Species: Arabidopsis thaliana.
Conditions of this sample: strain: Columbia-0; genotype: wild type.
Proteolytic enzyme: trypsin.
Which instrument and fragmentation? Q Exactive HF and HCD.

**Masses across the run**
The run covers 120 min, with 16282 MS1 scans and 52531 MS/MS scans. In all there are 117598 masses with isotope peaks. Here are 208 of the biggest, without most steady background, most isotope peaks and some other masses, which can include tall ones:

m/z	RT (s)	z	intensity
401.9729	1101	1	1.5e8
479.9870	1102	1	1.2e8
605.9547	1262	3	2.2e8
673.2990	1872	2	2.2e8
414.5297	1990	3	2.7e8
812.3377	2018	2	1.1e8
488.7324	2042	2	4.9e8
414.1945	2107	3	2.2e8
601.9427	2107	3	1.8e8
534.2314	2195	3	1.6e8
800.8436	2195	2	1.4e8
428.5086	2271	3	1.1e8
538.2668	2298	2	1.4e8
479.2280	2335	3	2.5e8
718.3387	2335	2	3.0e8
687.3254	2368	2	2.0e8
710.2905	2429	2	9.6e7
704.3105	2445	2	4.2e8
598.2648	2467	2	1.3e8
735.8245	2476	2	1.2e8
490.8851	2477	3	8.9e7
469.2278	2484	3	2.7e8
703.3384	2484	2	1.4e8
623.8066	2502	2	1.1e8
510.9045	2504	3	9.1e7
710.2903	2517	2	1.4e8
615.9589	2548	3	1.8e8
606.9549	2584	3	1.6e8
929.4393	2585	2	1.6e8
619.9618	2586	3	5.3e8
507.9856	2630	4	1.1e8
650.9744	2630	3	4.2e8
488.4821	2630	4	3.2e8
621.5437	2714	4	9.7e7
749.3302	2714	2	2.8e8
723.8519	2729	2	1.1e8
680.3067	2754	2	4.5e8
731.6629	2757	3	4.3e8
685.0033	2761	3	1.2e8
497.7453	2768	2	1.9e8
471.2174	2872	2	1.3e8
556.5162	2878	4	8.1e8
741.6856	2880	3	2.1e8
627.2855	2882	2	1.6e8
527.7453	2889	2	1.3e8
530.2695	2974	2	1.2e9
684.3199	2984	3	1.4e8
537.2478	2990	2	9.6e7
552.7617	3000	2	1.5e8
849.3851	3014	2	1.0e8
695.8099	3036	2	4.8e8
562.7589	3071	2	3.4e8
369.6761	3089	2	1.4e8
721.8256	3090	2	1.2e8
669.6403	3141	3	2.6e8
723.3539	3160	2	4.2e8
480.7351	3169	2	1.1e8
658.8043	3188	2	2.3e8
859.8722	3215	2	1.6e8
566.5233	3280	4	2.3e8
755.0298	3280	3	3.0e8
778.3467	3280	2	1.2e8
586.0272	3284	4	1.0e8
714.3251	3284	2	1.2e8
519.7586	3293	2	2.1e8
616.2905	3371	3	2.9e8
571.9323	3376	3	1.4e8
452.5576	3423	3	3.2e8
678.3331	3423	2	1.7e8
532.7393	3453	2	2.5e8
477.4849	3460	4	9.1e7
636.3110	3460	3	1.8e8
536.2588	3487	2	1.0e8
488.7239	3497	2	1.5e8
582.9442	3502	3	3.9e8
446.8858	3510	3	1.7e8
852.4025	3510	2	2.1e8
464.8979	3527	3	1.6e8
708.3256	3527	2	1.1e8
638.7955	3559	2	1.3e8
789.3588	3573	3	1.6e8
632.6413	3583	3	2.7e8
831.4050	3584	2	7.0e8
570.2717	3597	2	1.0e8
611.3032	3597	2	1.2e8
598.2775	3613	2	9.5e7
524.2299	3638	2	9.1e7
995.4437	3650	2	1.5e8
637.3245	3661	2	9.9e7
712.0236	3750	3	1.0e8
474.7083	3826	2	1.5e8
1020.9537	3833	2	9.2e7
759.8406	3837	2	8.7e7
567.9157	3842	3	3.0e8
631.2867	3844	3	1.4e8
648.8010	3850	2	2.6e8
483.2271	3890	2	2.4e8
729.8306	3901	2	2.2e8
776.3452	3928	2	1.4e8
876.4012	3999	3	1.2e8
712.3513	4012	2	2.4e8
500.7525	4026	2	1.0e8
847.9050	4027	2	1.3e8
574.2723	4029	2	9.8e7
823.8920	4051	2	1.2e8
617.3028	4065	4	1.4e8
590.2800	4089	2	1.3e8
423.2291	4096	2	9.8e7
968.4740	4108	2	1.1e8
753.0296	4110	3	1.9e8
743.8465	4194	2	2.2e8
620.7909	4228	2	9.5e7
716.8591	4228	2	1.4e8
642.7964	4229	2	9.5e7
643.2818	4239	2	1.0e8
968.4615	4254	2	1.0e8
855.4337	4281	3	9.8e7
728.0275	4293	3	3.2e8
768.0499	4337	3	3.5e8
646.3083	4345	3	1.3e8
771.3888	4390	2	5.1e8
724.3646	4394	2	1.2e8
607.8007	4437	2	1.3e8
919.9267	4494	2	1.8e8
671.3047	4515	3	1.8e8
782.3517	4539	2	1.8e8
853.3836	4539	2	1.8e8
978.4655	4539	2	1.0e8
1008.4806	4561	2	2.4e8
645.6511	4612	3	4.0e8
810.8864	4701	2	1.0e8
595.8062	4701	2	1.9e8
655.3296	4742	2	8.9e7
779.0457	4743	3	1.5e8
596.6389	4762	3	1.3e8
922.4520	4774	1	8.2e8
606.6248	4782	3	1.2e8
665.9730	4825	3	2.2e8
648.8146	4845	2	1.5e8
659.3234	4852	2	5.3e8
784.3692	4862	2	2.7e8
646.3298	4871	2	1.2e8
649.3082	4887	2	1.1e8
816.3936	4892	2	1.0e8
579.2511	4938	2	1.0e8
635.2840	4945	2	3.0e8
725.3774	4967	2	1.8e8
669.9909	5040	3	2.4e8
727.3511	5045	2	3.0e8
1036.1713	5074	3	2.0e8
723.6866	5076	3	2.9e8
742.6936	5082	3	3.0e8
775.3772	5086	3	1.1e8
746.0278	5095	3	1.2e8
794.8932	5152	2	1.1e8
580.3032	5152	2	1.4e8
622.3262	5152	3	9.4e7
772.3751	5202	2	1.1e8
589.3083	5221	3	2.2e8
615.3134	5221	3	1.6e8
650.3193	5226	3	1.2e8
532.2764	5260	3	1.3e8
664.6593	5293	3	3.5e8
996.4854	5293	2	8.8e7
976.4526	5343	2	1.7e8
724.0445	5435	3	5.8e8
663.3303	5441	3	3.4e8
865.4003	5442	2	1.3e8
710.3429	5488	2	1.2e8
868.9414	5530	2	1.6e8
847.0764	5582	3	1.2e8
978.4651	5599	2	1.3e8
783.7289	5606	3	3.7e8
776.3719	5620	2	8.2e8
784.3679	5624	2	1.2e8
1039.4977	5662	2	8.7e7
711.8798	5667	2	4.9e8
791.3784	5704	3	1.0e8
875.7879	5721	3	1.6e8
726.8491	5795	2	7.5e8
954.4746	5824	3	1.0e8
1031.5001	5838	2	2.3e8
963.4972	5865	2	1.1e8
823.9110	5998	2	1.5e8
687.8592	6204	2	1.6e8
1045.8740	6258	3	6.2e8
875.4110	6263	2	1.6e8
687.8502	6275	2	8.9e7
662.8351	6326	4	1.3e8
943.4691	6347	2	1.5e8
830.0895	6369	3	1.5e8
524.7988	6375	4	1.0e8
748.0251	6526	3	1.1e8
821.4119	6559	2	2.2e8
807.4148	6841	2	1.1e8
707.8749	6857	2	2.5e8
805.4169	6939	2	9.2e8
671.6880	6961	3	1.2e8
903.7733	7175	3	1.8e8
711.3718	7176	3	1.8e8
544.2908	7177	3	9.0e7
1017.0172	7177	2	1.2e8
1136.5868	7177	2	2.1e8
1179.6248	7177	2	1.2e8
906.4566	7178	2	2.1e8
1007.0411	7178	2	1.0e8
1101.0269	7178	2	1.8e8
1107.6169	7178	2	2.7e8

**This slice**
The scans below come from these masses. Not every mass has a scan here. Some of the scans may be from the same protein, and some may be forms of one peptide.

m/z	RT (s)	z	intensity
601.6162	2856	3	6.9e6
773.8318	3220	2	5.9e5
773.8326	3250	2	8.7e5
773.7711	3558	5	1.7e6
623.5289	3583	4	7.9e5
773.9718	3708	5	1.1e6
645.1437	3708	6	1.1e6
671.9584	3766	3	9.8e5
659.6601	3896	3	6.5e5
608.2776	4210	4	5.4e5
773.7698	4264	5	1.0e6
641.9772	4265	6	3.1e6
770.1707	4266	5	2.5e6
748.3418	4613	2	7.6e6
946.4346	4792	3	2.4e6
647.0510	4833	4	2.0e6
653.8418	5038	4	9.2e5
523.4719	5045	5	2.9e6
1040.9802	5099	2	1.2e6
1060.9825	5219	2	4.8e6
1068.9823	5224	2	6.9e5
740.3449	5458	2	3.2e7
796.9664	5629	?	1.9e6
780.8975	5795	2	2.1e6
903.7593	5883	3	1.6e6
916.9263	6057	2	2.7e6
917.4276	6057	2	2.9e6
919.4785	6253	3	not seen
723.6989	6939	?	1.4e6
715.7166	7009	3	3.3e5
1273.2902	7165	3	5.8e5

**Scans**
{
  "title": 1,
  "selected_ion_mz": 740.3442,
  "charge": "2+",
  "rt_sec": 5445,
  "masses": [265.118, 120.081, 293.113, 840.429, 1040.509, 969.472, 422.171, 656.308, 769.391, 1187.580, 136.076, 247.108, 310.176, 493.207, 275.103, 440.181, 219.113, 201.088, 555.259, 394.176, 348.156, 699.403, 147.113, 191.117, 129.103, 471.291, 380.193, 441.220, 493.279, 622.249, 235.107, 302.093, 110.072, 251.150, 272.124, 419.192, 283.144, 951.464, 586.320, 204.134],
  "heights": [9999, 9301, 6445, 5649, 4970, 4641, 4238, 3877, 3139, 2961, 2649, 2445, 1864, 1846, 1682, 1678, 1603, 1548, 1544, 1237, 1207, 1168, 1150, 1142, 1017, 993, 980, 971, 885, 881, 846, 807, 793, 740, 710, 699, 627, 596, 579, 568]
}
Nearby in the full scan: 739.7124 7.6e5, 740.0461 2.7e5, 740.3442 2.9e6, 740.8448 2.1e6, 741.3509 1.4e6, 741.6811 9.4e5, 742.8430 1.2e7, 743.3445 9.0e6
Shortlist:
- EYFAEAITNMYK | very high
Source protein: Long chain acyl-CoA synthetase 6, peroxisomal (LACS6, Q8LPS1)
Marked peaks: 120.08 (imm F); 129.10 (y1-H2O); 136.08 (imm Y); 147.11 (y1); 191.12 (internal-FA-CO); 201.09 (internal-AE); 219.11 (internal-FA); 265.12 (a2); 272.12 (internal-AEA); 275.10 (b2-H2O); 293.11 (b2); 310.18 (y2); 348.16 (internal-FAE); 419.19 (internal-FAEA); 422.17 (b3-H2O); 440.18 (b3); 441.22 (y3); 493.21 (b4-H2O); 555.26 (y4); 622.25 (b5-H2O); 656.31 (y5); 769.39 (y6); 840.43 (y7); 951.46 (y8-H2O); 969.47 (y8); 1040.51 (y9); 1187.58 (y10)

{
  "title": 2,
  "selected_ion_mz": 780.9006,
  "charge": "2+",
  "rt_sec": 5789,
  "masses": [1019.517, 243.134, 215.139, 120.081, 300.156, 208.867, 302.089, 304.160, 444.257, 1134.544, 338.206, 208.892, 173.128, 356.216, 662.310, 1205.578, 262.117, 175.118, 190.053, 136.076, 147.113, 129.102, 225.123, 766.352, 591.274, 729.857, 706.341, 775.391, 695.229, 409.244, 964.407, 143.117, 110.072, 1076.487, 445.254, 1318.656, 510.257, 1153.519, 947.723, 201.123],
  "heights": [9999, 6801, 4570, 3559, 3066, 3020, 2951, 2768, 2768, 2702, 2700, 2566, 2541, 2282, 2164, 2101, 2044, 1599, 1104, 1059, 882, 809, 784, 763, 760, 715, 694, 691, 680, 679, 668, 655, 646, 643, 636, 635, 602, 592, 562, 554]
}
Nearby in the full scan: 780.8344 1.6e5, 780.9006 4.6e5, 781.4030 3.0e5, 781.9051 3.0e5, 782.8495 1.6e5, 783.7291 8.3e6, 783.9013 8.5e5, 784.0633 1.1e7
Shortlist:
- ELLADPFLAATDER | very high
Source protein: Probable serine/threonine-protein kinase WNK5 (WNK5, Q9SCU5)
Marked peaks: 120.08 (imm F); 175.12 (y1); 215.14 (a2); 225.12 (b2-H2O); 243.13 (b2); 300.16 (internal-LAD); 304.16 (y2); 338.21 (b3-H2O); 356.22 (b3); 409.24 (b4-H2O); 510.26 (y9++); 591.27 (y5); 662.31 (y6); 775.39 (y7); 1019.52 (y9); 1134.54 (y10); 1205.58 (y11); 1318.66 (y12)

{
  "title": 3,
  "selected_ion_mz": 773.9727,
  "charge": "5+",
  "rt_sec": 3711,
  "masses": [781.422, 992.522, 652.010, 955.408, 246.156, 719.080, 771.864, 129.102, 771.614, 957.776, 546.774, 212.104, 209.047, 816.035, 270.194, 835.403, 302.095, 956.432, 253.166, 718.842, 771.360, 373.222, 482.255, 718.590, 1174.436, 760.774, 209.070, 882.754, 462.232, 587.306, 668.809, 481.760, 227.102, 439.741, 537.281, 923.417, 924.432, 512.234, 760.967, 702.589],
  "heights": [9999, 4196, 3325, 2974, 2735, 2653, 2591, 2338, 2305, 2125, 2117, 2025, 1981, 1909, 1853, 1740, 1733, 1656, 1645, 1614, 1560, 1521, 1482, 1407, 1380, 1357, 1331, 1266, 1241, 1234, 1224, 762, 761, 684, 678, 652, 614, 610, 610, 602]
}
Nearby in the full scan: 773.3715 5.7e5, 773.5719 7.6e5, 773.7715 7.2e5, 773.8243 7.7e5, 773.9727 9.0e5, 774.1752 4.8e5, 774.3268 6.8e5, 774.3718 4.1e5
Shortlist:
- LRPGEIDPNPEAKPARPDPVDM[Oxidation]DEDEKEMLSEAR via the M+3 peak | high
Source protein: Cell division cycle 5-like protein (CDC5, P92948)
Marked peaks: 212.10 (internal-PN); 227.10 (internal-PE); 246.16 (y2); 253.17 (b2-NH3); 270.19 (b2); 439.74 (b8++); 462.23 (y4); 482.26 (y8++); 512.23 (internal-PGEID); 537.28 (internal-PARPD); 546.77 (y9++); 652.01 (b18+++); 668.81 (y11++); 781.42 (b7); 816.04 (y21+++); 835.40 (y7); 923.42 (y16-CH4SO++); 924.43 (b25+++); 955.41 (y16++); 957.78 (y25+++); 992.52 (b9)

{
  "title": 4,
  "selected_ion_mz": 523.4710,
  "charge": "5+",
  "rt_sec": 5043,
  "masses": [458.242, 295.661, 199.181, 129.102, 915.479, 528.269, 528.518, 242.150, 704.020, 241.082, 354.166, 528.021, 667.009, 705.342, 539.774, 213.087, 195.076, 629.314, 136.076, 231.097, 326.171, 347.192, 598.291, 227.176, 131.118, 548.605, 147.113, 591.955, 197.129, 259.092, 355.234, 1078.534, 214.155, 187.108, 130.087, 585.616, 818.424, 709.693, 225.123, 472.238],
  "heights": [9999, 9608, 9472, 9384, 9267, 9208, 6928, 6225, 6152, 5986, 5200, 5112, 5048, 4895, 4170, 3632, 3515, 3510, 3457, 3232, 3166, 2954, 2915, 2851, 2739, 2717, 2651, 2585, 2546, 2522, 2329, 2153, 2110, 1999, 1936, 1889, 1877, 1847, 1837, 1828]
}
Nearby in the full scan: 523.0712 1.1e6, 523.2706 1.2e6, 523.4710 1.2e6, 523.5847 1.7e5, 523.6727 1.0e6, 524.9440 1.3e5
Shortlist:
- EELLQLLEHDNAKYPLDDKAEK via the M+2 peak | high
- EELLQLLEHDN[Deamidated]AKYPLDDKAEK via the M+1 peak | very low
A deamidated peptide is hard to tell from a heavier isotope of the unmodified one.
Source protein: Cell division cycle 5-like protein (CDC5, P92948)
Marked peaks under the best match: 129.10 (y1-H2O); 130.09 (y1-NH3); 136.08 (imm Y); 147.11 (y1); 199.18 (internal-LL-CO); 214.16 (internal-LQ-CO); 227.18 (internal-LL); 231.10 (a2); 241.08 (b2-H2O); 242.15 (internal-LQ); 259.09 (b2); 295.66 (y5++); 326.17 (internal-PLD); 347.19 (y3); 354.17 (b3-H2O); 355.23 (internal-LLQ); 458.24 (y8++); 472.24 (internal-LDDK); 539.77 (y9++); 548.61 (y14+++); 629.31 (y16+++); 667.01 (y17+++); 705.34 (y6); 709.69 (y18+++); 818.42 (y7); 915.48 (y8); 1078.53 (y9)

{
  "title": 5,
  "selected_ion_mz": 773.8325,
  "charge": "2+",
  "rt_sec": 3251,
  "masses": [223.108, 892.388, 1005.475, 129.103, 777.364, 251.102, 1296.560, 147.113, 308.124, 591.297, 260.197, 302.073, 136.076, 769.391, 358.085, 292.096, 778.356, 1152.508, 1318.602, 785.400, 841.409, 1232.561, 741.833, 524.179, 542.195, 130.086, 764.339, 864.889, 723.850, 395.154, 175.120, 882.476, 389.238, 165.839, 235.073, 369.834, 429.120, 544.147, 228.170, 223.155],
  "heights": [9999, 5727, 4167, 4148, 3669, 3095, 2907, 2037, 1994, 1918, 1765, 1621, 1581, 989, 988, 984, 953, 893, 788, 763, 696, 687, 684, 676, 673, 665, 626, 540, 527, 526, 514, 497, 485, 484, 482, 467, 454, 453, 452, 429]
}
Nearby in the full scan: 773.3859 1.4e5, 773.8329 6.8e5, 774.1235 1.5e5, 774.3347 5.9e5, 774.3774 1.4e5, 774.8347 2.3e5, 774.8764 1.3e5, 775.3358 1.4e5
Shortlist:
- SYGSM[Oxidation]LDGESDELK | very high
Source protein: Cleft lip and palate associated transmembrane protein-like (At5g08500, Q9FNN8)
Marked peaks: 129.10 (y1-H2O); 130.09 (y1-NH3); 136.08 (imm Y); 147.11 (y1); 223.11 (a2); 235.07 (internal-SM[Oxidation]); 251.10 (b2); 260.20 (y2); 292.10 (internal-GSM[Oxidation]); 308.12 (b3); 389.24 (y3); 395.15 (b4); 524.18 (b5-H2O); 542.20 (b5); 591.30 (y5); 741.83 (precursor-CH4SO++); 777.36 (y7); 892.39 (y8); 1005.48 (y9); 1152.51 (y10); 1232.56 (y12-CH4SO); 1296.56 (y12)

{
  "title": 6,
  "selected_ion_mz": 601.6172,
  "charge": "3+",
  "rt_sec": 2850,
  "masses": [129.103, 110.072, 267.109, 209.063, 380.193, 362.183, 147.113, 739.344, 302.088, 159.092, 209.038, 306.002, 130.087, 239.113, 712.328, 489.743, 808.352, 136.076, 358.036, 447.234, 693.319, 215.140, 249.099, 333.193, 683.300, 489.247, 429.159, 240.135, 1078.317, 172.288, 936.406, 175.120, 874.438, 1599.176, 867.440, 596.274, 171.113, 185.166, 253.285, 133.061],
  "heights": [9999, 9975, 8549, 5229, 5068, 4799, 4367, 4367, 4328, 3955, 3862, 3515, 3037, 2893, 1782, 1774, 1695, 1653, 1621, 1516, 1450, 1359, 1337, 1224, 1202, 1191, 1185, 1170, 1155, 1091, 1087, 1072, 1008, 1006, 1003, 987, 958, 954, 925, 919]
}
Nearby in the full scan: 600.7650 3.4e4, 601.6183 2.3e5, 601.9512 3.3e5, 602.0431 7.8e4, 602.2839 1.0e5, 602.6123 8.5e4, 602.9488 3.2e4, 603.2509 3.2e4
Shortlist:
- HELPTDDQKYENWK | very high
Source protein: E3 ubiquitin-protein ligase AIP2 (AIP2, Q8RXD3)
Marked peaks: 110.07 (imm H); 129.10 (y1-H2O); 130.09 (y1-NH3); 136.08 (imm Y); 147.11 (y1); 159.09 (imm W); 239.11 (a2); 249.10 (b2-H2O); 267.11 (b2); 333.19 (y2); 362.18 (b3-H2O); 380.19 (b3); 429.16 (internal-PTDD); 447.23 (y3); 489.25 (y7-H2O++); 489.74 (y7-NH3++); 693.32 (b6); 712.33 (y11++); 739.34 (y5); 808.35 (b7); 867.44 (y6); 936.41 (b8)

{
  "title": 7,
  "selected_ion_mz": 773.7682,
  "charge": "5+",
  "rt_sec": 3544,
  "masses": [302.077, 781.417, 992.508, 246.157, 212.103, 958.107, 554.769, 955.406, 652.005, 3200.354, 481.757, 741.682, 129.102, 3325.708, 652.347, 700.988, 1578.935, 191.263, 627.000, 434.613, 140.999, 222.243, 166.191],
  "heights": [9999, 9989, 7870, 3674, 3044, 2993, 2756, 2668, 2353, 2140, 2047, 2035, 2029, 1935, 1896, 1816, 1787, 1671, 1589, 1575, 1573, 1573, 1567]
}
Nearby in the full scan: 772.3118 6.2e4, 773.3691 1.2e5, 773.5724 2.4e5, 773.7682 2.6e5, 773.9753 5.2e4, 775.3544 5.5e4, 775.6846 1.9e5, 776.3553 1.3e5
Shortlist:
- LRPGEIDPNPEAKPARPDPVDMDEDEKEM[Oxidation]LSEAR via the M+2 peak | low
- LRPGEIDPNPEAKPARPDPVDM[Oxidation]DEDEKEMLSEAR via the M+2 peak | very low
The peaks do not settle the modification site.
Source protein: Cell division cycle 5-like protein (CDC5, P92948), if the peptide is right
Marked peaks under the best match: 212.10 (internal-PN); 246.16 (y2); 554.77 (y9++); 652.01 (b18+++); 781.42 (b7); 955.41 (y16++); 992.51 (b9)

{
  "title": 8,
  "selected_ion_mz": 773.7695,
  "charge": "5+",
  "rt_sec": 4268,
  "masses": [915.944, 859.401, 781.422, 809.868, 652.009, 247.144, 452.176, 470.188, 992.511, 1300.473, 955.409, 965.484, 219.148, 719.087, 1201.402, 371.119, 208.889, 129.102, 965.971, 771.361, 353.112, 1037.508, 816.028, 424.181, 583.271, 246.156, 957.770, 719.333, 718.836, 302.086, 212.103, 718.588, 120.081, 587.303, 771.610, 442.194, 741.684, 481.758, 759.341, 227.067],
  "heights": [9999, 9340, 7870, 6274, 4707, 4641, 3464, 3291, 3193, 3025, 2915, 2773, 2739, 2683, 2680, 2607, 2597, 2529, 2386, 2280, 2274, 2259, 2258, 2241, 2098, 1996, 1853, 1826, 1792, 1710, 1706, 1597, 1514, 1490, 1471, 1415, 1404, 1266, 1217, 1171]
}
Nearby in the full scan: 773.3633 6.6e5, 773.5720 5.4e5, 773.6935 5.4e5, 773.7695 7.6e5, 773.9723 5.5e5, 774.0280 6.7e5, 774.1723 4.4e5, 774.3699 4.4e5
Shortlist:
- LRPGEIDPNPEAKPARPDPVDMDEDEKEM[Oxidation]LSEAR via the M+2 peak | very low
- LRPGEIDPNPEAKPARPDPVDM[Oxidation]DEDEKEMLSEAR via the M+2 peak | very low
The peaks do not settle the modification site.
Source protein: Cell division cycle 5-like protein (CDC5, P92948), if the peptide is right
Marked peaks under the best match: 246.16 (y2); 424.18 (internal-DPNP); 652.01 (b18+++); 781.42 (b7); 816.03 (y21+++); 955.41 (y16++); 957.77 (y25+++); 992.51 (b9)

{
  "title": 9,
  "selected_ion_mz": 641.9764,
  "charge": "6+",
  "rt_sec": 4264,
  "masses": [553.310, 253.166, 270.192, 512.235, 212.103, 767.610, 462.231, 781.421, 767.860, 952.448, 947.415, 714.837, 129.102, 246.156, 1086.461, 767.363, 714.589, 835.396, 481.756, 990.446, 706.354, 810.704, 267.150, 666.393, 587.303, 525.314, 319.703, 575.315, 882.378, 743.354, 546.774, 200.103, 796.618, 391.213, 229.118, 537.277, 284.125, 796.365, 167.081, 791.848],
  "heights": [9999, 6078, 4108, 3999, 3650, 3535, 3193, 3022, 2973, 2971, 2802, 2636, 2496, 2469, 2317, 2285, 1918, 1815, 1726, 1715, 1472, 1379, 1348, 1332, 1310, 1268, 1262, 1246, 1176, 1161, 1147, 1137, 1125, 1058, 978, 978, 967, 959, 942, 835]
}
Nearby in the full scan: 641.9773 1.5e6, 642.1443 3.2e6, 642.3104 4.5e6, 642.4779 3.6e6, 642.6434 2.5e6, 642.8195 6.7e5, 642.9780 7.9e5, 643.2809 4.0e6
Shortlist:
- LRPGEIDPNPEAKPARPDPVDMDEDEKEMLSEAR | high
Source protein: Cell division cycle 5-like protein (CDC5, P92948)
Marked peaks: 212.10 (internal-PN); 229.12 (internal-ID); 246.16 (y2); 253.17 (b2-NH3); 270.19 (b2); 284.13 (internal-PGE); 391.21 (b7++); 462.23 (y4); 512.24 (internal-PGEID); 525.31 (a5); 537.28 (internal-PARPD); 546.77 (y9++); 553.31 (b5); 575.32 (y5); 666.39 (b6); 706.35 (y6); 781.42 (b7); 791.85 (y13++); 810.70 (y21+++); 835.40 (y7); 947.42 (y16++); 952.45 (y25+++)

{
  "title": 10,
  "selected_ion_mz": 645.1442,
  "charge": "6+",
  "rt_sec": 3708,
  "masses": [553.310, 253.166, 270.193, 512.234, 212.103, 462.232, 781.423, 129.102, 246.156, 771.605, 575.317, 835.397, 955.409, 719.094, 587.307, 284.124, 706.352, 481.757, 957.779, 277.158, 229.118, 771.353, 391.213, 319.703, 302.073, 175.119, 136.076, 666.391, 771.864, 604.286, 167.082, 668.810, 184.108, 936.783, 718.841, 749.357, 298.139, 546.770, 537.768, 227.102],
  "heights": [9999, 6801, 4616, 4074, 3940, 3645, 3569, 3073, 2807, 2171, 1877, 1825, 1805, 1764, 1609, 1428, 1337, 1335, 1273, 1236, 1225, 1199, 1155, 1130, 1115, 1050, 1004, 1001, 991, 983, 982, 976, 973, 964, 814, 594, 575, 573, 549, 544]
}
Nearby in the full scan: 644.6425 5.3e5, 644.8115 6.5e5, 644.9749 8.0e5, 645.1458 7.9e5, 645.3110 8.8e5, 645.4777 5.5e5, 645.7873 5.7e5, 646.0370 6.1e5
Shortlist:
- LRPGEIDPNPEAKPARPDPVDM[Oxidation]DEDEKEMLSEAR via the M+3 peak | high
Source protein: Cell division cycle 5-like protein (CDC5, P92948)
Marked peaks: 175.12 (y1); 184.11 (internal-PN-CO); 212.10 (internal-PN); 227.10 (internal-PE); 229.12 (internal-ID); 246.16 (y2); 253.17 (b2-NH3); 270.19 (b2); 277.16 (b5++); 284.12 (internal-PGE); 298.14 (internal-PEA); 391.21 (b7++); 462.23 (y4); 512.23 (internal-PGEID); 537.77 (y9-H2O++); 546.77 (y9++); 553.31 (b5); 575.32 (y5); 604.29 (y10++); 666.39 (b6); 668.81 (y11++); 706.35 (y6); 781.42 (b7); 835.40 (y7); 955.41 (y16++); 957.78 (y25+++)

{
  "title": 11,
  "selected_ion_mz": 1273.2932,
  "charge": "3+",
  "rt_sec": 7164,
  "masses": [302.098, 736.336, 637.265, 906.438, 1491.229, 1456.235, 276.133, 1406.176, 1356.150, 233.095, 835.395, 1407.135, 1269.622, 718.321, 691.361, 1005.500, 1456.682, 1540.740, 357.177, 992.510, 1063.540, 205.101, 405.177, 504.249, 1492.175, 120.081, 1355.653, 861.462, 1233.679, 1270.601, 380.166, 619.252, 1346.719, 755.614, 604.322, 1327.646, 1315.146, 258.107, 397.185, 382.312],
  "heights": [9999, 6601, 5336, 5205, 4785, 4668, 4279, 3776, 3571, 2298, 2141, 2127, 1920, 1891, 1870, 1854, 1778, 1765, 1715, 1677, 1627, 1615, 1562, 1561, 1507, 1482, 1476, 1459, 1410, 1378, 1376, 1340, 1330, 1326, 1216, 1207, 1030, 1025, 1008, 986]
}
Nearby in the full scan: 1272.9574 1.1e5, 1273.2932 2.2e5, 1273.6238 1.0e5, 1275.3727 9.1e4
Shortlist:
- TMFQEVVAVTGDGTNDAPALHEADIGLAMGISGTEVAK via the M+2 peak | high
Source protein: Calcium-transporting ATPase 1 (ACA1, Q37145)
Marked peaks: 120.08 (imm F); 205.10 (a2); 233.10 (b2); 258.11 (internal-QE); 276.13 (internal-FQ); 357.18 (internal-QEV); 380.17 (b3); 405.18 (internal-FQE); 604.32 (y6); 619.25 (b5-H2O); 637.27 (b5); 691.36 (y7); 718.32 (b6-H2O); 736.34 (b6); 835.40 (b7); 861.46 (y9); 906.44 (b8); 992.51 (y10); 1005.50 (b9); 1063.54 (y11); 1269.62 (y26++); 1346.72 (y14); 1355.65 (y28++); 1356.15 (y28++ isotope); 1406.18 (y29++); 1491.23 (y31++); 1540.74 (y32++)

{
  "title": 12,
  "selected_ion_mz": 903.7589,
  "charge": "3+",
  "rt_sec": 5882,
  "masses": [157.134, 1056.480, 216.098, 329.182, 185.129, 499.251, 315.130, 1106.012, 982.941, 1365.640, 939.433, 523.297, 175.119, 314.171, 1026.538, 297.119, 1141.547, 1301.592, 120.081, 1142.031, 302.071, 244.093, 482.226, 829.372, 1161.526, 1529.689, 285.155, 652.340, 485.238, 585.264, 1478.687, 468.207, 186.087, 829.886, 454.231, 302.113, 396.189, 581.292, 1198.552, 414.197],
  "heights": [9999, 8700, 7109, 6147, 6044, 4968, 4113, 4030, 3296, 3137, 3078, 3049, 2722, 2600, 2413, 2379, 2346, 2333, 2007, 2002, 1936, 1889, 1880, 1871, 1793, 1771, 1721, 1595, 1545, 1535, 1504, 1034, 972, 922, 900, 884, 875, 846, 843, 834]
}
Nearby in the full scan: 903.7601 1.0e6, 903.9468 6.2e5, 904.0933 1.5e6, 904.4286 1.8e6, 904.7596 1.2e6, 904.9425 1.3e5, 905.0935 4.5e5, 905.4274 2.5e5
Shortlist:
- AIENAVFSGYGADLC[Carbamidomethyl]DFNLEGYKR | very high
Source protein: T12M4.10 protein (T12M4.10, O80487)
Marked peaks: 120.08 (imm F); 157.13 (a2); 175.12 (y1); 185.13 (b2); 186.09 (internal-NA); 216.10 (internal-EN-CO); 244.09 (internal-EN); 285.16 (internal-NAV); 297.12 (internal-ENA-H2O); 314.17 (b3); 315.13 (internal-ENA); 414.20 (internal-ENAV); 482.23 (b5-NH3); 499.25 (b5); 523.30 (y4); 581.29 (b6-NH3); 652.34 (y5); 939.43 (y16++); 982.94 (y17++); 1026.54 (y8); 1056.48 (y18++); 1106.01 (y19++); 1141.55 (y9); 1198.55 (y21++); 1301.59 (y10); 1529.69 (y12)

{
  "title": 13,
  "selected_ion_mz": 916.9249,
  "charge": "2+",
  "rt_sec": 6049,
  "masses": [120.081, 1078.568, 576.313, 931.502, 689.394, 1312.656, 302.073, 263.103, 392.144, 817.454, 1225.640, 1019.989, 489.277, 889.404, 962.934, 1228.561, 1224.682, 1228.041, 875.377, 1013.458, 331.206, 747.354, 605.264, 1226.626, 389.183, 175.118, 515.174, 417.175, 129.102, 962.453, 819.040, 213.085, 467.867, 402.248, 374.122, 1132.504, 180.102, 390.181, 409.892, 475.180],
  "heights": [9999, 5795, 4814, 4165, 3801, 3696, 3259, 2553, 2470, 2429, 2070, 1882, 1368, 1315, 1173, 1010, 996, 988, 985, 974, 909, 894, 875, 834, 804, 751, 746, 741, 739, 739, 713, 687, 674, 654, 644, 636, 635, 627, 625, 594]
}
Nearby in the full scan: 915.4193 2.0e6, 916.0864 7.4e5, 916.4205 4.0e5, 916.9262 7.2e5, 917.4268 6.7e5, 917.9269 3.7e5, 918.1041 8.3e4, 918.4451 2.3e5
Shortlist:
- FDEESFFNQLSSAGVR | very high
Source protein: Probable LRR receptor-like serine/threonine-protein kinase At3g47570 (At3g47570, C0LGP4)
Marked peaks: 120.08 (imm F); 175.12 (y1); 263.10 (b2); 331.21 (y3); 374.12 (internal-DEE); 392.14 (b3); 402.25 (y4); 489.28 (y5); 576.31 (y6); 689.39 (y7); 817.45 (y8); 931.50 (y9); 1078.57 (y10); 1225.64 (y11); 1312.66 (y12)

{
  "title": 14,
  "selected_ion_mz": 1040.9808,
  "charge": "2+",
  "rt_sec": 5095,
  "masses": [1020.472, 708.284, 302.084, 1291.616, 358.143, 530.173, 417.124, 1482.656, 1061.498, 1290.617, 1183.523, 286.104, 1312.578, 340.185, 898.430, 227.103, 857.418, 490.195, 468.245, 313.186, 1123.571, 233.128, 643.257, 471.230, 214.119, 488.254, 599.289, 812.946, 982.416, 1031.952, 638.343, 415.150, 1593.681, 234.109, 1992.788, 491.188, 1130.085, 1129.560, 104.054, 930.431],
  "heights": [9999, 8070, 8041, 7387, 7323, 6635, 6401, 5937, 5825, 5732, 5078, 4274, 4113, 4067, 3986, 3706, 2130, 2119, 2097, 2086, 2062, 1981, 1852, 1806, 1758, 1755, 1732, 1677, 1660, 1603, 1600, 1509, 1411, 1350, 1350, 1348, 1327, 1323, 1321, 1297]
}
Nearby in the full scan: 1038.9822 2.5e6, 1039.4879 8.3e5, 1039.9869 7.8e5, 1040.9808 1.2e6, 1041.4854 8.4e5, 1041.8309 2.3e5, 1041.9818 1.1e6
Shortlist:
- MPELQGLEYPSKPDFDSQ | high
Source protein: Probable protein S-acyltransferase 14 (PAT14, Q8VYP5)
Marked peaks: 104.05 (imm M); 227.10 (internal-PE); 234.11 (y2); 313.19 (internal-PSK); 340.19 (internal-PEL); 358.14 (b3); 468.25 (internal-PELQ); 471.23 (b4); 488.25 (internal-KPDF); 599.29 (b5); 708.28 (y6); 898.43 (b8); 1020.47 (y9); 1061.50 (b9); 1183.52 (y10); 1312.58 (y11); 1482.66 (y13); 1593.68 (y14-NH3)

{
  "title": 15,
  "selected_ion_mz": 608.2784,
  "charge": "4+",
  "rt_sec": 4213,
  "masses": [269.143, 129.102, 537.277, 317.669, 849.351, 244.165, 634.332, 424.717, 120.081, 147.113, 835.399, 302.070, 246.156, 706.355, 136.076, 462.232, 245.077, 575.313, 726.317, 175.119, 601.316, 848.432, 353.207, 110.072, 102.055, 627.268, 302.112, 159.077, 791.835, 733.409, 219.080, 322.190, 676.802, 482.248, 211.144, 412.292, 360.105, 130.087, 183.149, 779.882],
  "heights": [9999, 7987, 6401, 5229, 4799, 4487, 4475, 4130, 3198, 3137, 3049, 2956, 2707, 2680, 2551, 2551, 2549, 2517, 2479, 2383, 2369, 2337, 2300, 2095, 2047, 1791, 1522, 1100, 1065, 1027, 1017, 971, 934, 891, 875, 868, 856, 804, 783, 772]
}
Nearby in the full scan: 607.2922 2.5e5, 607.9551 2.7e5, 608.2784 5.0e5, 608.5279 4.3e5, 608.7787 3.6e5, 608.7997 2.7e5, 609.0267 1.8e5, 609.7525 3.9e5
Compared with scan 9, this peptide measures about 1416.73 Da lighter. Shared peaks include scan 9's y2, y4, y5, y6, y7 and y13++.
Shortlist:
- PARPDPVDMDEDEKEMLSEAR | very high
Source protein: Cell division cycle 5-like protein (CDC5, P92948)
Marked peaks: 102.06 (imm E); 175.12 (y1); 245.08 (internal-DE); 246.16 (y2); 269.14 (b5++); 317.67 (b6++); 360.11 (internal-DED); 424.72 (b8++); 462.23 (y4); 482.25 (y8++); 537.28 (b5); 575.31 (y5); 634.33 (b6); 706.36 (y6); 726.32 (y12++); 791.84 (y13++); 835.40 (y7); 848.43 (b8); 849.35 (y14++)

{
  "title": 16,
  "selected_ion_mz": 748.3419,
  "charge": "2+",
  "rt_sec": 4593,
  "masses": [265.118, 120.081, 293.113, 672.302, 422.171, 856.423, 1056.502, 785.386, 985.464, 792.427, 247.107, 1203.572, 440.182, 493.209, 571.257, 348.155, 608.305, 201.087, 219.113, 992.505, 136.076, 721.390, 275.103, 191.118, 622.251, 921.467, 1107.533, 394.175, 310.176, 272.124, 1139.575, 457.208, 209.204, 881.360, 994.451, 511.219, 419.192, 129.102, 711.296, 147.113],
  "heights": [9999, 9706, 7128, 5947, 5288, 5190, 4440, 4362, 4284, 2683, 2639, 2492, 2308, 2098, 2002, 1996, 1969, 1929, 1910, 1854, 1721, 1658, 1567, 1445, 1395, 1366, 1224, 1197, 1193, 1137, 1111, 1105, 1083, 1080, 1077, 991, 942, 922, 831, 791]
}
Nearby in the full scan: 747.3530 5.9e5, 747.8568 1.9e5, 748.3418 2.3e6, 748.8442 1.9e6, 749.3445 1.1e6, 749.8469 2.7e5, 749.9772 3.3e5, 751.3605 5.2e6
Relative to scan 1, this peptide measures about 16.00 Da heavier. The peaks in common include scan 1's b2, b3, y1 and y2. Moved by the same mass: scan 1's y3 to 457.21, y4 to 571.26, y5 to 672.30, y6 to 785.39, y7 to 856.42.
Shortlist:
- EYFAEAITNM[Oxidation]YK | very high
Source protein: Long chain acyl-CoA synthetase 6, peroxisomal (LACS6, Q8LPS1)
Marked peaks: 120.08 (imm F); 129.10 (y1-H2O); 136.08 (imm Y); 147.11 (y1); 191.12 (internal-FA-CO); 201.09 (internal-AE); 219.11 (internal-FA); 265.12 (a2); 272.12 (internal-AEA); 275.10 (b2-H2O); 293.11 (b2); 310.18 (y2); 348.16 (internal-FAE); 419.19 (internal-FAEA); 422.17 (b3-H2O); 440.18 (b3); 457.21 (y3); 493.21 (b4-H2O); 511.22 (b4); 571.26 (y4); 608.31 (y5-CH4SO); 622.25 (b5-H2O); 672.30 (y5); 711.30 (b6); 721.39 (y6-CH4SO); 785.39 (y6); 792.43 (y7-CH4SO); 856.42 (y7); 921.47 (y8-CH4SO); 985.46 (y8); 992.51 (y9-CH4SO); 1056.50 (y9); 1139.58 (y10-CH4SO); 1203.57 (y10)

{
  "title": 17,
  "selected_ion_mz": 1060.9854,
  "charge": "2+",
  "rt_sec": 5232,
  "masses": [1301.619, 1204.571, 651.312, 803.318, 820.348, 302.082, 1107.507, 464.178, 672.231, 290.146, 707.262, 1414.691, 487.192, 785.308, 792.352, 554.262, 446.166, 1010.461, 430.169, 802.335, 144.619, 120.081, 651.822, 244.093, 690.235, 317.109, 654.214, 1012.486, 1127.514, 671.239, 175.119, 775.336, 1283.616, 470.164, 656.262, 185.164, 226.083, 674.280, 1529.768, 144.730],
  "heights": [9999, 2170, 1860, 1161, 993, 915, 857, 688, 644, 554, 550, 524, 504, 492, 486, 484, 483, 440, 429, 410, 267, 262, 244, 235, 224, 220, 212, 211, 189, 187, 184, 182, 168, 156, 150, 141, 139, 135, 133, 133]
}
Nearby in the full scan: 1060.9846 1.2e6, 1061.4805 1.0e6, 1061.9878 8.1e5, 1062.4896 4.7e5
Shortlist:
- ENFGGSDLPPPPMYTLDDR | high
Source protein: Nuclear pore complex protein NUP35 (NUP35, O04326)
Marked peaks: 120.08 (imm F); 175.12 (y1); 226.08 (b2-H2O); 244.09 (b2); 290.15 (y2); 317.11 (internal-GGSD); 430.17 (b4-H2O); 487.19 (b5-H2O); 554.26 (y9++); 651.31 (y11++); 690.24 (b7-NH3); 707.26 (b7); 792.35 (a8); 802.34 (b8-H2O); 803.32 (b8-NH3); 820.35 (b8); 1010.46 (y8); 1107.51 (y9); 1204.57 (y10); 1283.62 (y11-H2O); 1301.62 (y11); 1414.69 (y12)

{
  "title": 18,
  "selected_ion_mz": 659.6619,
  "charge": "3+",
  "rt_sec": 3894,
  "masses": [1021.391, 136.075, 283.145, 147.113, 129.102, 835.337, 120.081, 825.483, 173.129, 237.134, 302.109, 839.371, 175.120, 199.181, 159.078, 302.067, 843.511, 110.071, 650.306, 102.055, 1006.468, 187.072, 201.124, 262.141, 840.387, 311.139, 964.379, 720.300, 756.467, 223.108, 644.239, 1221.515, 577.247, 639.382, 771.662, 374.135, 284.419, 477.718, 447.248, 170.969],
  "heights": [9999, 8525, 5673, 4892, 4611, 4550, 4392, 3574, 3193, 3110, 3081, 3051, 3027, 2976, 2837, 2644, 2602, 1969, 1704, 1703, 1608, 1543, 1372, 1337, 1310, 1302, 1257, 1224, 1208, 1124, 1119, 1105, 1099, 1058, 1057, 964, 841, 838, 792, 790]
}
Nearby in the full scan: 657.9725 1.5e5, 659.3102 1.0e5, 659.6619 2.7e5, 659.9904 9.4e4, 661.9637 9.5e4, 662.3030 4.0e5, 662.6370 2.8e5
Shortlist:
- KILNTSVSLGEDDDDLDK | high
Source protein: EF-hand domain-containing protein (C24_LOCUS6267, A0A5S9WU07)
Marked peaks: 102.06 (imm E); 129.10 (y1-H2O); 147.11 (y1); 262.14 (y2); 639.38 (b6-H2O); 720.30 (y6); 756.47 (b7); 825.48 (b8-H2O); 835.34 (y7); 964.38 (y8); 1021.39 (y9); 1221.52 (y11)

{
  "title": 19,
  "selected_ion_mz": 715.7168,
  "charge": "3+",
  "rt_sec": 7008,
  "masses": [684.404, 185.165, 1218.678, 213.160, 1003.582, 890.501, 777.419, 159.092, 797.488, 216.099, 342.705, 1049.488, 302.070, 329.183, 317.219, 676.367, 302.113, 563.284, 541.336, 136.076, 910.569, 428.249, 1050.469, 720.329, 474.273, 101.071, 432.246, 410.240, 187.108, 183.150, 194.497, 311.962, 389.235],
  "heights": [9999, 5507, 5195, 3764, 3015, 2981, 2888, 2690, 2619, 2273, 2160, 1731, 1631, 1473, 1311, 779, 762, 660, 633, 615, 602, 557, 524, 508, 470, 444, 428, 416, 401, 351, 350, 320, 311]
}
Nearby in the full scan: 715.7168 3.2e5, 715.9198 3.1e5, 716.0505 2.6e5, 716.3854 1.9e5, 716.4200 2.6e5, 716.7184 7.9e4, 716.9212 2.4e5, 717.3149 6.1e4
Shortlist:
- YGNKEQISEWLIPLLEGR | high
Source protein: Probable acyl-CoA dehydrogenase IBR3 (IBR3, Q8RWZ3)
Marked peaks: 101.07 (imm Q); 136.08 (imm Y); 159.09 (imm W); 329.18 (internal-QIS); 342.71 (y6++); 474.27 (y4); 684.40 (y6); 720.33 (b6); 797.49 (y7); 910.57 (y8); 1049.49 (b9)

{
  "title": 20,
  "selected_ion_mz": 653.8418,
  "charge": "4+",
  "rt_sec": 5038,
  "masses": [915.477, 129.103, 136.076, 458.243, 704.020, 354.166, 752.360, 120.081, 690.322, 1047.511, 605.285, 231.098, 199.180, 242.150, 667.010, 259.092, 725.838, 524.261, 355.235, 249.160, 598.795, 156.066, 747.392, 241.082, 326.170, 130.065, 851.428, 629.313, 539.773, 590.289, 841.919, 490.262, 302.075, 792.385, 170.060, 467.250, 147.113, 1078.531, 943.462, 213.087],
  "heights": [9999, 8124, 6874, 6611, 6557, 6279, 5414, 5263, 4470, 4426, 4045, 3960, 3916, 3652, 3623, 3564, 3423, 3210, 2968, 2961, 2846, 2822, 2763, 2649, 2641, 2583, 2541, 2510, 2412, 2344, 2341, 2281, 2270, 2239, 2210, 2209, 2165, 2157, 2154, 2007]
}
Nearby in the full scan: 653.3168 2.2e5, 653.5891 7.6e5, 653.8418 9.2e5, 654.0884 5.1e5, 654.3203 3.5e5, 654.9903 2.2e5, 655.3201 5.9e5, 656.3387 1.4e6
Shortlist:
- EELLQLLEHDNAKYPLDDKAEK via the M+1 peak | high
Source protein: Cell division cycle 5-like protein (CDC5, P92948)
Marked peaks: 129.10 (y1-H2O); 136.08 (imm Y); 147.11 (y1); 231.10 (a2); 241.08 (b2-H2O); 242.15 (internal-LQ); 259.09 (b2); 326.17 (internal-PLD); 354.17 (b3-H2O); 355.24 (internal-LLQ); 458.24 (y8++); 467.25 (b4-H2O); 539.77 (y9++); 629.31 (y16+++); 667.01 (y17+++); 747.39 (y19+++); 915.48 (y8); 943.46 (y16++); 1078.53 (y9)

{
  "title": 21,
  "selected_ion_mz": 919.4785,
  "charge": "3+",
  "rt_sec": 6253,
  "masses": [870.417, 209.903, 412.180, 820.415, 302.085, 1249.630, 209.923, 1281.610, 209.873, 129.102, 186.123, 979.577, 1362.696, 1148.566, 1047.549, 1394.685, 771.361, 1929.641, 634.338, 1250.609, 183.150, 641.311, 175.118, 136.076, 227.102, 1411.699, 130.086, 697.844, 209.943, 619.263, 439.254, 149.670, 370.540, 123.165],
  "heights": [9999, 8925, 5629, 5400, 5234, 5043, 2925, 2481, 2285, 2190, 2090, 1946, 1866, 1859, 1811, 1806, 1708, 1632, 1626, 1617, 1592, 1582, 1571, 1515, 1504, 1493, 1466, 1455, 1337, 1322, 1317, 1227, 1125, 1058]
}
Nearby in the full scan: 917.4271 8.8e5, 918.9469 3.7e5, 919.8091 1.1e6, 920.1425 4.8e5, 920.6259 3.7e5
Shortlist:
- NVYAHWVPEGQIITTNLWSAELSK | high
Source protein: UDP-glucose 6-dehydrogenase 2 (UGD2, Q9LIA8)
Marked peaks: 129.10 (y1-H2O); 130.09 (y1-NH3); 136.08 (imm Y); 186.12 (a2); 227.10 (internal-PE); 412.18 (internal-PEGQ); 634.34 (y6); 641.31 (b11++); 697.84 (b12++); 771.36 (b6); 820.42 (y7); 870.42 (b7); 1047.55 (y9); 1249.63 (y11); 1281.61 (b11); 1394.69 (b12)

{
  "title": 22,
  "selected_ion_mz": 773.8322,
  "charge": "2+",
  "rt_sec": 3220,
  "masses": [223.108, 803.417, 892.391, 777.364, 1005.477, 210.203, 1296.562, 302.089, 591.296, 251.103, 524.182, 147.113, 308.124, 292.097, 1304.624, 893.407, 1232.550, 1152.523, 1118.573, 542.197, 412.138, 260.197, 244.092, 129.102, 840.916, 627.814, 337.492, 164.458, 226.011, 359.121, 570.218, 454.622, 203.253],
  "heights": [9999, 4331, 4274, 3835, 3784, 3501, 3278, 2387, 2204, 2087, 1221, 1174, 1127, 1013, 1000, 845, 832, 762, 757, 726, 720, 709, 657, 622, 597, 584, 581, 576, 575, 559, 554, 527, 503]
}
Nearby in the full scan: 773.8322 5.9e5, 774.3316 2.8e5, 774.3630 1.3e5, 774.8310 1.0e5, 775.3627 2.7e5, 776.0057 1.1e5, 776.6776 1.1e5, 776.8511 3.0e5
Same precursor as scan 5. The peaks in common include scan 5's b5, y1, y2, y5, y7, y8, y9 and y12.
Shortlist:
- SYGSM[Oxidation]LDGESDELK | very high
Source protein: Cleft lip and palate associated transmembrane protein-like (At5g08500, Q9FNN8)
Marked peaks: 129.10 (y1-H2O); 147.11 (y1); 223.11 (a2); 251.10 (b2); 260.20 (y2); 292.10 (internal-GSM[Oxidation]); 308.12 (b3); 524.18 (b5-H2O); 542.20 (b5); 591.30 (y5); 777.36 (y7); 892.39 (y8); 1005.48 (y9); 1296.56 (y12)

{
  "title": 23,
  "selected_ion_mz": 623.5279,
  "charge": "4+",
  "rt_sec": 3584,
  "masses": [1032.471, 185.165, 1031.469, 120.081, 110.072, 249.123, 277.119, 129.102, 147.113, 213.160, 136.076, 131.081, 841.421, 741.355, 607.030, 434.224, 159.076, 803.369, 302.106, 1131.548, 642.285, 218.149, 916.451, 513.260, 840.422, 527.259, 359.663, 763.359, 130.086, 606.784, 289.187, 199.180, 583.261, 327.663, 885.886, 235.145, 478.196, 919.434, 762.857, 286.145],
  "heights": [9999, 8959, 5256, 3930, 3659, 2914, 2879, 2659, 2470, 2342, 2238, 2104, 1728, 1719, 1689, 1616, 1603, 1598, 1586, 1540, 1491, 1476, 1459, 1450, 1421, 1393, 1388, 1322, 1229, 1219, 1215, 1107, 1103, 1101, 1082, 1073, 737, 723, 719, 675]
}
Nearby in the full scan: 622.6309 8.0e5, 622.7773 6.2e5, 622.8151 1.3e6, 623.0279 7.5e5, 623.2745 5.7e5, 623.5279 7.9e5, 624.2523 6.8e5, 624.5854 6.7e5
Shortlist:
- GTPFRDELHINEDMDM[Oxidation]HESAK via the M+3 peak | high
- GTPFRDELHINEDM[Oxidation]DMHESAK via the M+3 peak | very low
The peaks do not settle the modification site.
Source protein: Cell division cycle 5-like protein (CDC5, P92948)
Marked peaks under the best match: 110.07 (imm H); 120.08 (imm F); 129.10 (y1-H2O); 130.09 (y1-NH3); 131.08 (a2); 147.11 (y1); 159.08 (b2); 218.15 (y2); 286.15 (y5++); 327.66 (y6-CH4SO++); 359.66 (y6++); 434.22 (y4); 527.26 (b9++); 583.26 (y19++++); 762.86 (b13++); 763.36 (b13++ isotope); 803.37 (b7); 885.89 (b15++); 916.45 (b8)

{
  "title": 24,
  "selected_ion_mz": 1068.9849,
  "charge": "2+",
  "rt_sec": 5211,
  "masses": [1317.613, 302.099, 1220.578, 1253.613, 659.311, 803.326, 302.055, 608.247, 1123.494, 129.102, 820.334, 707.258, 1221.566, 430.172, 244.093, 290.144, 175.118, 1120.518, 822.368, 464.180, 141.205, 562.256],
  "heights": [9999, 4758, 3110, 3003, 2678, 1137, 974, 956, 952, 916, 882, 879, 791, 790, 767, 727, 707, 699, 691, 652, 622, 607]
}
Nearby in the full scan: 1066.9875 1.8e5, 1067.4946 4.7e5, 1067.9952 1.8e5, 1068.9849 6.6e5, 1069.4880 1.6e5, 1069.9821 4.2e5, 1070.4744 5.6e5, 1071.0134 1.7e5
Compared with scan 17, this peptide measures about 16.00 Da heavier. The peaks in common include that scan's b2, b7, b8, y1 and y2. Shifted by that mass, divided by the ion's charge: that scan's y9 to 1123.49, y9++ to 562.26, y10 to 1220.58, y11 to 1317.61, y11++ to 659.31.
Shortlist:
- ENFGGSDLPPPPM[Oxidation]YTLDDR | high
Source protein: Nuclear pore complex protein NUP35 (NUP35, O04326)
Marked peaks: 175.12 (y1); 244.09 (b2); 290.14 (y2); 430.17 (b4-H2O); 562.26 (y9++); 659.31 (y11++); 707.26 (b7); 803.33 (b8-NH3); 820.33 (b8); 1123.49 (y9); 1220.58 (y10); 1253.61 (y11-CH4SO); 1317.61 (y11)

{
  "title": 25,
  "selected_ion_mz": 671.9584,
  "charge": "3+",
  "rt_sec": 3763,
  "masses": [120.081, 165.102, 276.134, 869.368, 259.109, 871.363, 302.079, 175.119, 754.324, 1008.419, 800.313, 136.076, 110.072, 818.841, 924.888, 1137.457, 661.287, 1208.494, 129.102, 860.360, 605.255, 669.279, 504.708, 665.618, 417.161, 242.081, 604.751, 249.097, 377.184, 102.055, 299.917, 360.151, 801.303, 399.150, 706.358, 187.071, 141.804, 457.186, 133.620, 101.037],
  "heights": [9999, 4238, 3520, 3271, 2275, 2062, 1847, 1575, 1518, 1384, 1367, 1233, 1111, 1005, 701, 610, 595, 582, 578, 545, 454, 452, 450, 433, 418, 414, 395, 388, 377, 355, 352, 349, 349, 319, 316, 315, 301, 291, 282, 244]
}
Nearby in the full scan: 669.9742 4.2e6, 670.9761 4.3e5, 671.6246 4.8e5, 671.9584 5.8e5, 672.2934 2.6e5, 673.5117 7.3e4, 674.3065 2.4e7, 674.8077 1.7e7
Shortlist:
- FQTEGELAEHAMNC[Carbamidomethyl]GYR via the M+1 peak | very high
Source protein: TRAF-type domain-containing protein (AXX17_At3g11910, A0A384L4W9)
Marked peaks: 102.06 (imm E); 110.07 (imm H); 120.08 (imm F); 136.08 (imm Y); 175.12 (y1); 187.07 (internal-EG); 259.11 (b2-NH3); 276.13 (b2); 360.15 (b3-NH3); 377.18 (b3); 417.16 (internal-TEGE); 504.71 (y8++); 604.75 (y10++); 605.26 (y10++ isotope); 661.29 (y11++); 665.62 (precursor-H2O+++); 669.28 (y5); 754.32 (y13++); 800.31 (y6); 818.84 (y14++); 860.36 (y15-H2O++); 869.37 (y15++); 871.36 (y7); 924.89 (y16-NH3++); 1008.42 (y8); 1137.46 (y9); 1208.49 (y10)

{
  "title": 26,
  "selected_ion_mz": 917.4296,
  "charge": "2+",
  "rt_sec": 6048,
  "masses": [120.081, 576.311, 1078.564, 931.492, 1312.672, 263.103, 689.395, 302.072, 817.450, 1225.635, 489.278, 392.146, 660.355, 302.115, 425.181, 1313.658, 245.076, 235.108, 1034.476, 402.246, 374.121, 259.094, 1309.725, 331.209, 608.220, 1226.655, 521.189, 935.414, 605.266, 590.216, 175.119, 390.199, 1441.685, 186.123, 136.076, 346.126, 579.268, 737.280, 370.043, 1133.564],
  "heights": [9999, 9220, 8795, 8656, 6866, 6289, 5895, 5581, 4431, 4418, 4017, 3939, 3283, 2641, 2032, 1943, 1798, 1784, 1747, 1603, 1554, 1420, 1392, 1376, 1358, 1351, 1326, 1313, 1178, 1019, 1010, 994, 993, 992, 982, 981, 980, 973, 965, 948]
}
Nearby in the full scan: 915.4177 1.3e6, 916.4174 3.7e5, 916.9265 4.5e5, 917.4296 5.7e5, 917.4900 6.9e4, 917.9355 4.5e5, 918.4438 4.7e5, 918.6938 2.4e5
Shortlist:
- FDEESFFNQLSSAGVR via the M+1 peak | very high
Source protein: Probable LRR receptor-like serine/threonine-protein kinase At3g47570 (At3g47570, C0LGP4)
Marked peaks: 120.08 (imm F); 175.12 (y1); 235.11 (a2); 245.08 (internal-DE); 259.09 (internal-EE); 263.10 (b2); 331.21 (y3); 346.13 (internal-EES); 374.12 (internal-DEE); 392.15 (b3); 402.25 (y4); 489.28 (y5); 521.19 (b4); 576.31 (y6); 608.22 (b5); 689.40 (y7); 737.28 (b6-H2O); 817.45 (y8); 931.49 (y9); 1078.56 (y10); 1225.64 (y11); 1312.67 (y12)

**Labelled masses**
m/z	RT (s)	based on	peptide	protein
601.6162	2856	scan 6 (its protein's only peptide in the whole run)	HELPTDDQKYENWK	AIP2 (rests on one peptide)
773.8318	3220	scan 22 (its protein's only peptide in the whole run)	SYGSM[Oxidation]LDGESDELK	Cleft lip and palate associated transmembrane protein-like (Q9FNN8) (rests on one peptide)
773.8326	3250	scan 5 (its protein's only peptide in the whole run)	SYGSM[Oxidation]LDGESDELK	Cleft lip and palate associated transmembrane protein-like (Q9FNN8) (rests on one peptide)
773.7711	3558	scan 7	LRPGEIDPNPEAKPARPDPVDMDEDEKEM[Oxidation]LSEAR via the M+2 peak (only a guess)	CDC5, if the peptide is right
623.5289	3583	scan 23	GTPFRDELHINEDMDM[Oxidation]HESAK via the M+3 peak (site uncertain)	CDC5
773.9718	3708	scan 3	LRPGEIDPNPEAKPARPDPVDM[Oxidation]DEDEKEMLSEAR via the M+3 peak	CDC5
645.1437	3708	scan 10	LRPGEIDPNPEAKPARPDPVDM[Oxidation]DEDEKEMLSEAR via the M+3 peak	CDC5
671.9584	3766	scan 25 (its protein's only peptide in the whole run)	FQTEGELAEHAMNC[Carbamidomethyl]GYR via the M+1 peak	TRAF-type domain-containing protein (A0A384L4W9) (rests on one peptide)
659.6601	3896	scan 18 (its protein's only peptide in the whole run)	KILNTSVSLGEDDDDLDK	EF-hand domain-containing protein (A0A5S9WU07) (rests on one peptide)
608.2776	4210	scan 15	PARPDPVDMDEDEKEMLSEAR	CDC5
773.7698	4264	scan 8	LRPGEIDPNPEAKPARPDPVDMDEDEKEM[Oxidation]LSEAR via the M+2 peak (only a guess)	CDC5, if the peptide is right
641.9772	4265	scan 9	LRPGEIDPNPEAKPARPDPVDMDEDEKEMLSEAR	CDC5
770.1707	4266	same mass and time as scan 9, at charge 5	LRPGEIDPNPEAKPARPDPVDMDEDEKEMLSEAR	CDC5
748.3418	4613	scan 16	EYFAEAITNM[Oxidation]YK	LACS6
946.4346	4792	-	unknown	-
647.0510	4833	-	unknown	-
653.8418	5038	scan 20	EELLQLLEHDNAKYPLDDKAEK via the M+1 peak	CDC5
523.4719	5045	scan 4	EELLQLLEHDNAKYPLDDKAEK via the M+2 peak	CDC5
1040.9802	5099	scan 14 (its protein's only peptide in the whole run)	MPELQGLEYPSKPDFDSQ	PAT14 (rests on one peptide)
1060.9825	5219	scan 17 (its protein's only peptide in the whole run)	ENFGGSDLPPPPMYTLDDR	NUP35 (rests on one peptide)
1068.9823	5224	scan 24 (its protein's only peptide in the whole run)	ENFGGSDLPPPPM[Oxidation]YTLDDR	NUP35 (rests on one peptide)
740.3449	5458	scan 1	EYFAEAITNMYK	LACS6
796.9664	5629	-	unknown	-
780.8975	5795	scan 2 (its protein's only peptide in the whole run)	ELLADPFLAATDER	WNK5 (rests on one peptide)
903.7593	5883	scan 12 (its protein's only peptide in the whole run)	AIENAVFSGYGADLC[Carbamidomethyl]DFNLEGYKR	T12M4.10 (rests on one peptide)
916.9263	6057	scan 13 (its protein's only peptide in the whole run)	FDEESFFNQLSSAGVR	At3g47570 (rests on one peptide)
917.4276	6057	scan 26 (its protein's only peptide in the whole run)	FDEESFFNQLSSAGVR via the M+1 peak	At3g47570 (rests on one peptide)
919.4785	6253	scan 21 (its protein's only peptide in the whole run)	NVYAHWVPEGQIITTNLWSAELSK	UGD2 (rests on one peptide)
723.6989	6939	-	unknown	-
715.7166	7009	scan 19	YGNKEQISEWLIPLLEGR	IBR3
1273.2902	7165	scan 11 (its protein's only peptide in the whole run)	TMFQEVVAVTGDGTNDAPALHEADIGLAMGISGTEVAK via the M+2 peak	ACA1 (rests on one peptide)

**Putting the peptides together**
- Scans 3, 4, 9, 10, 15, 20 and 23: 4 peptides of Cell division cycle 5-like protein (CDC5, P92948). These scans cover residues 122-155, 444-464 and 583-604 of its 844 residues. Scans 7 and 8 may belong here too.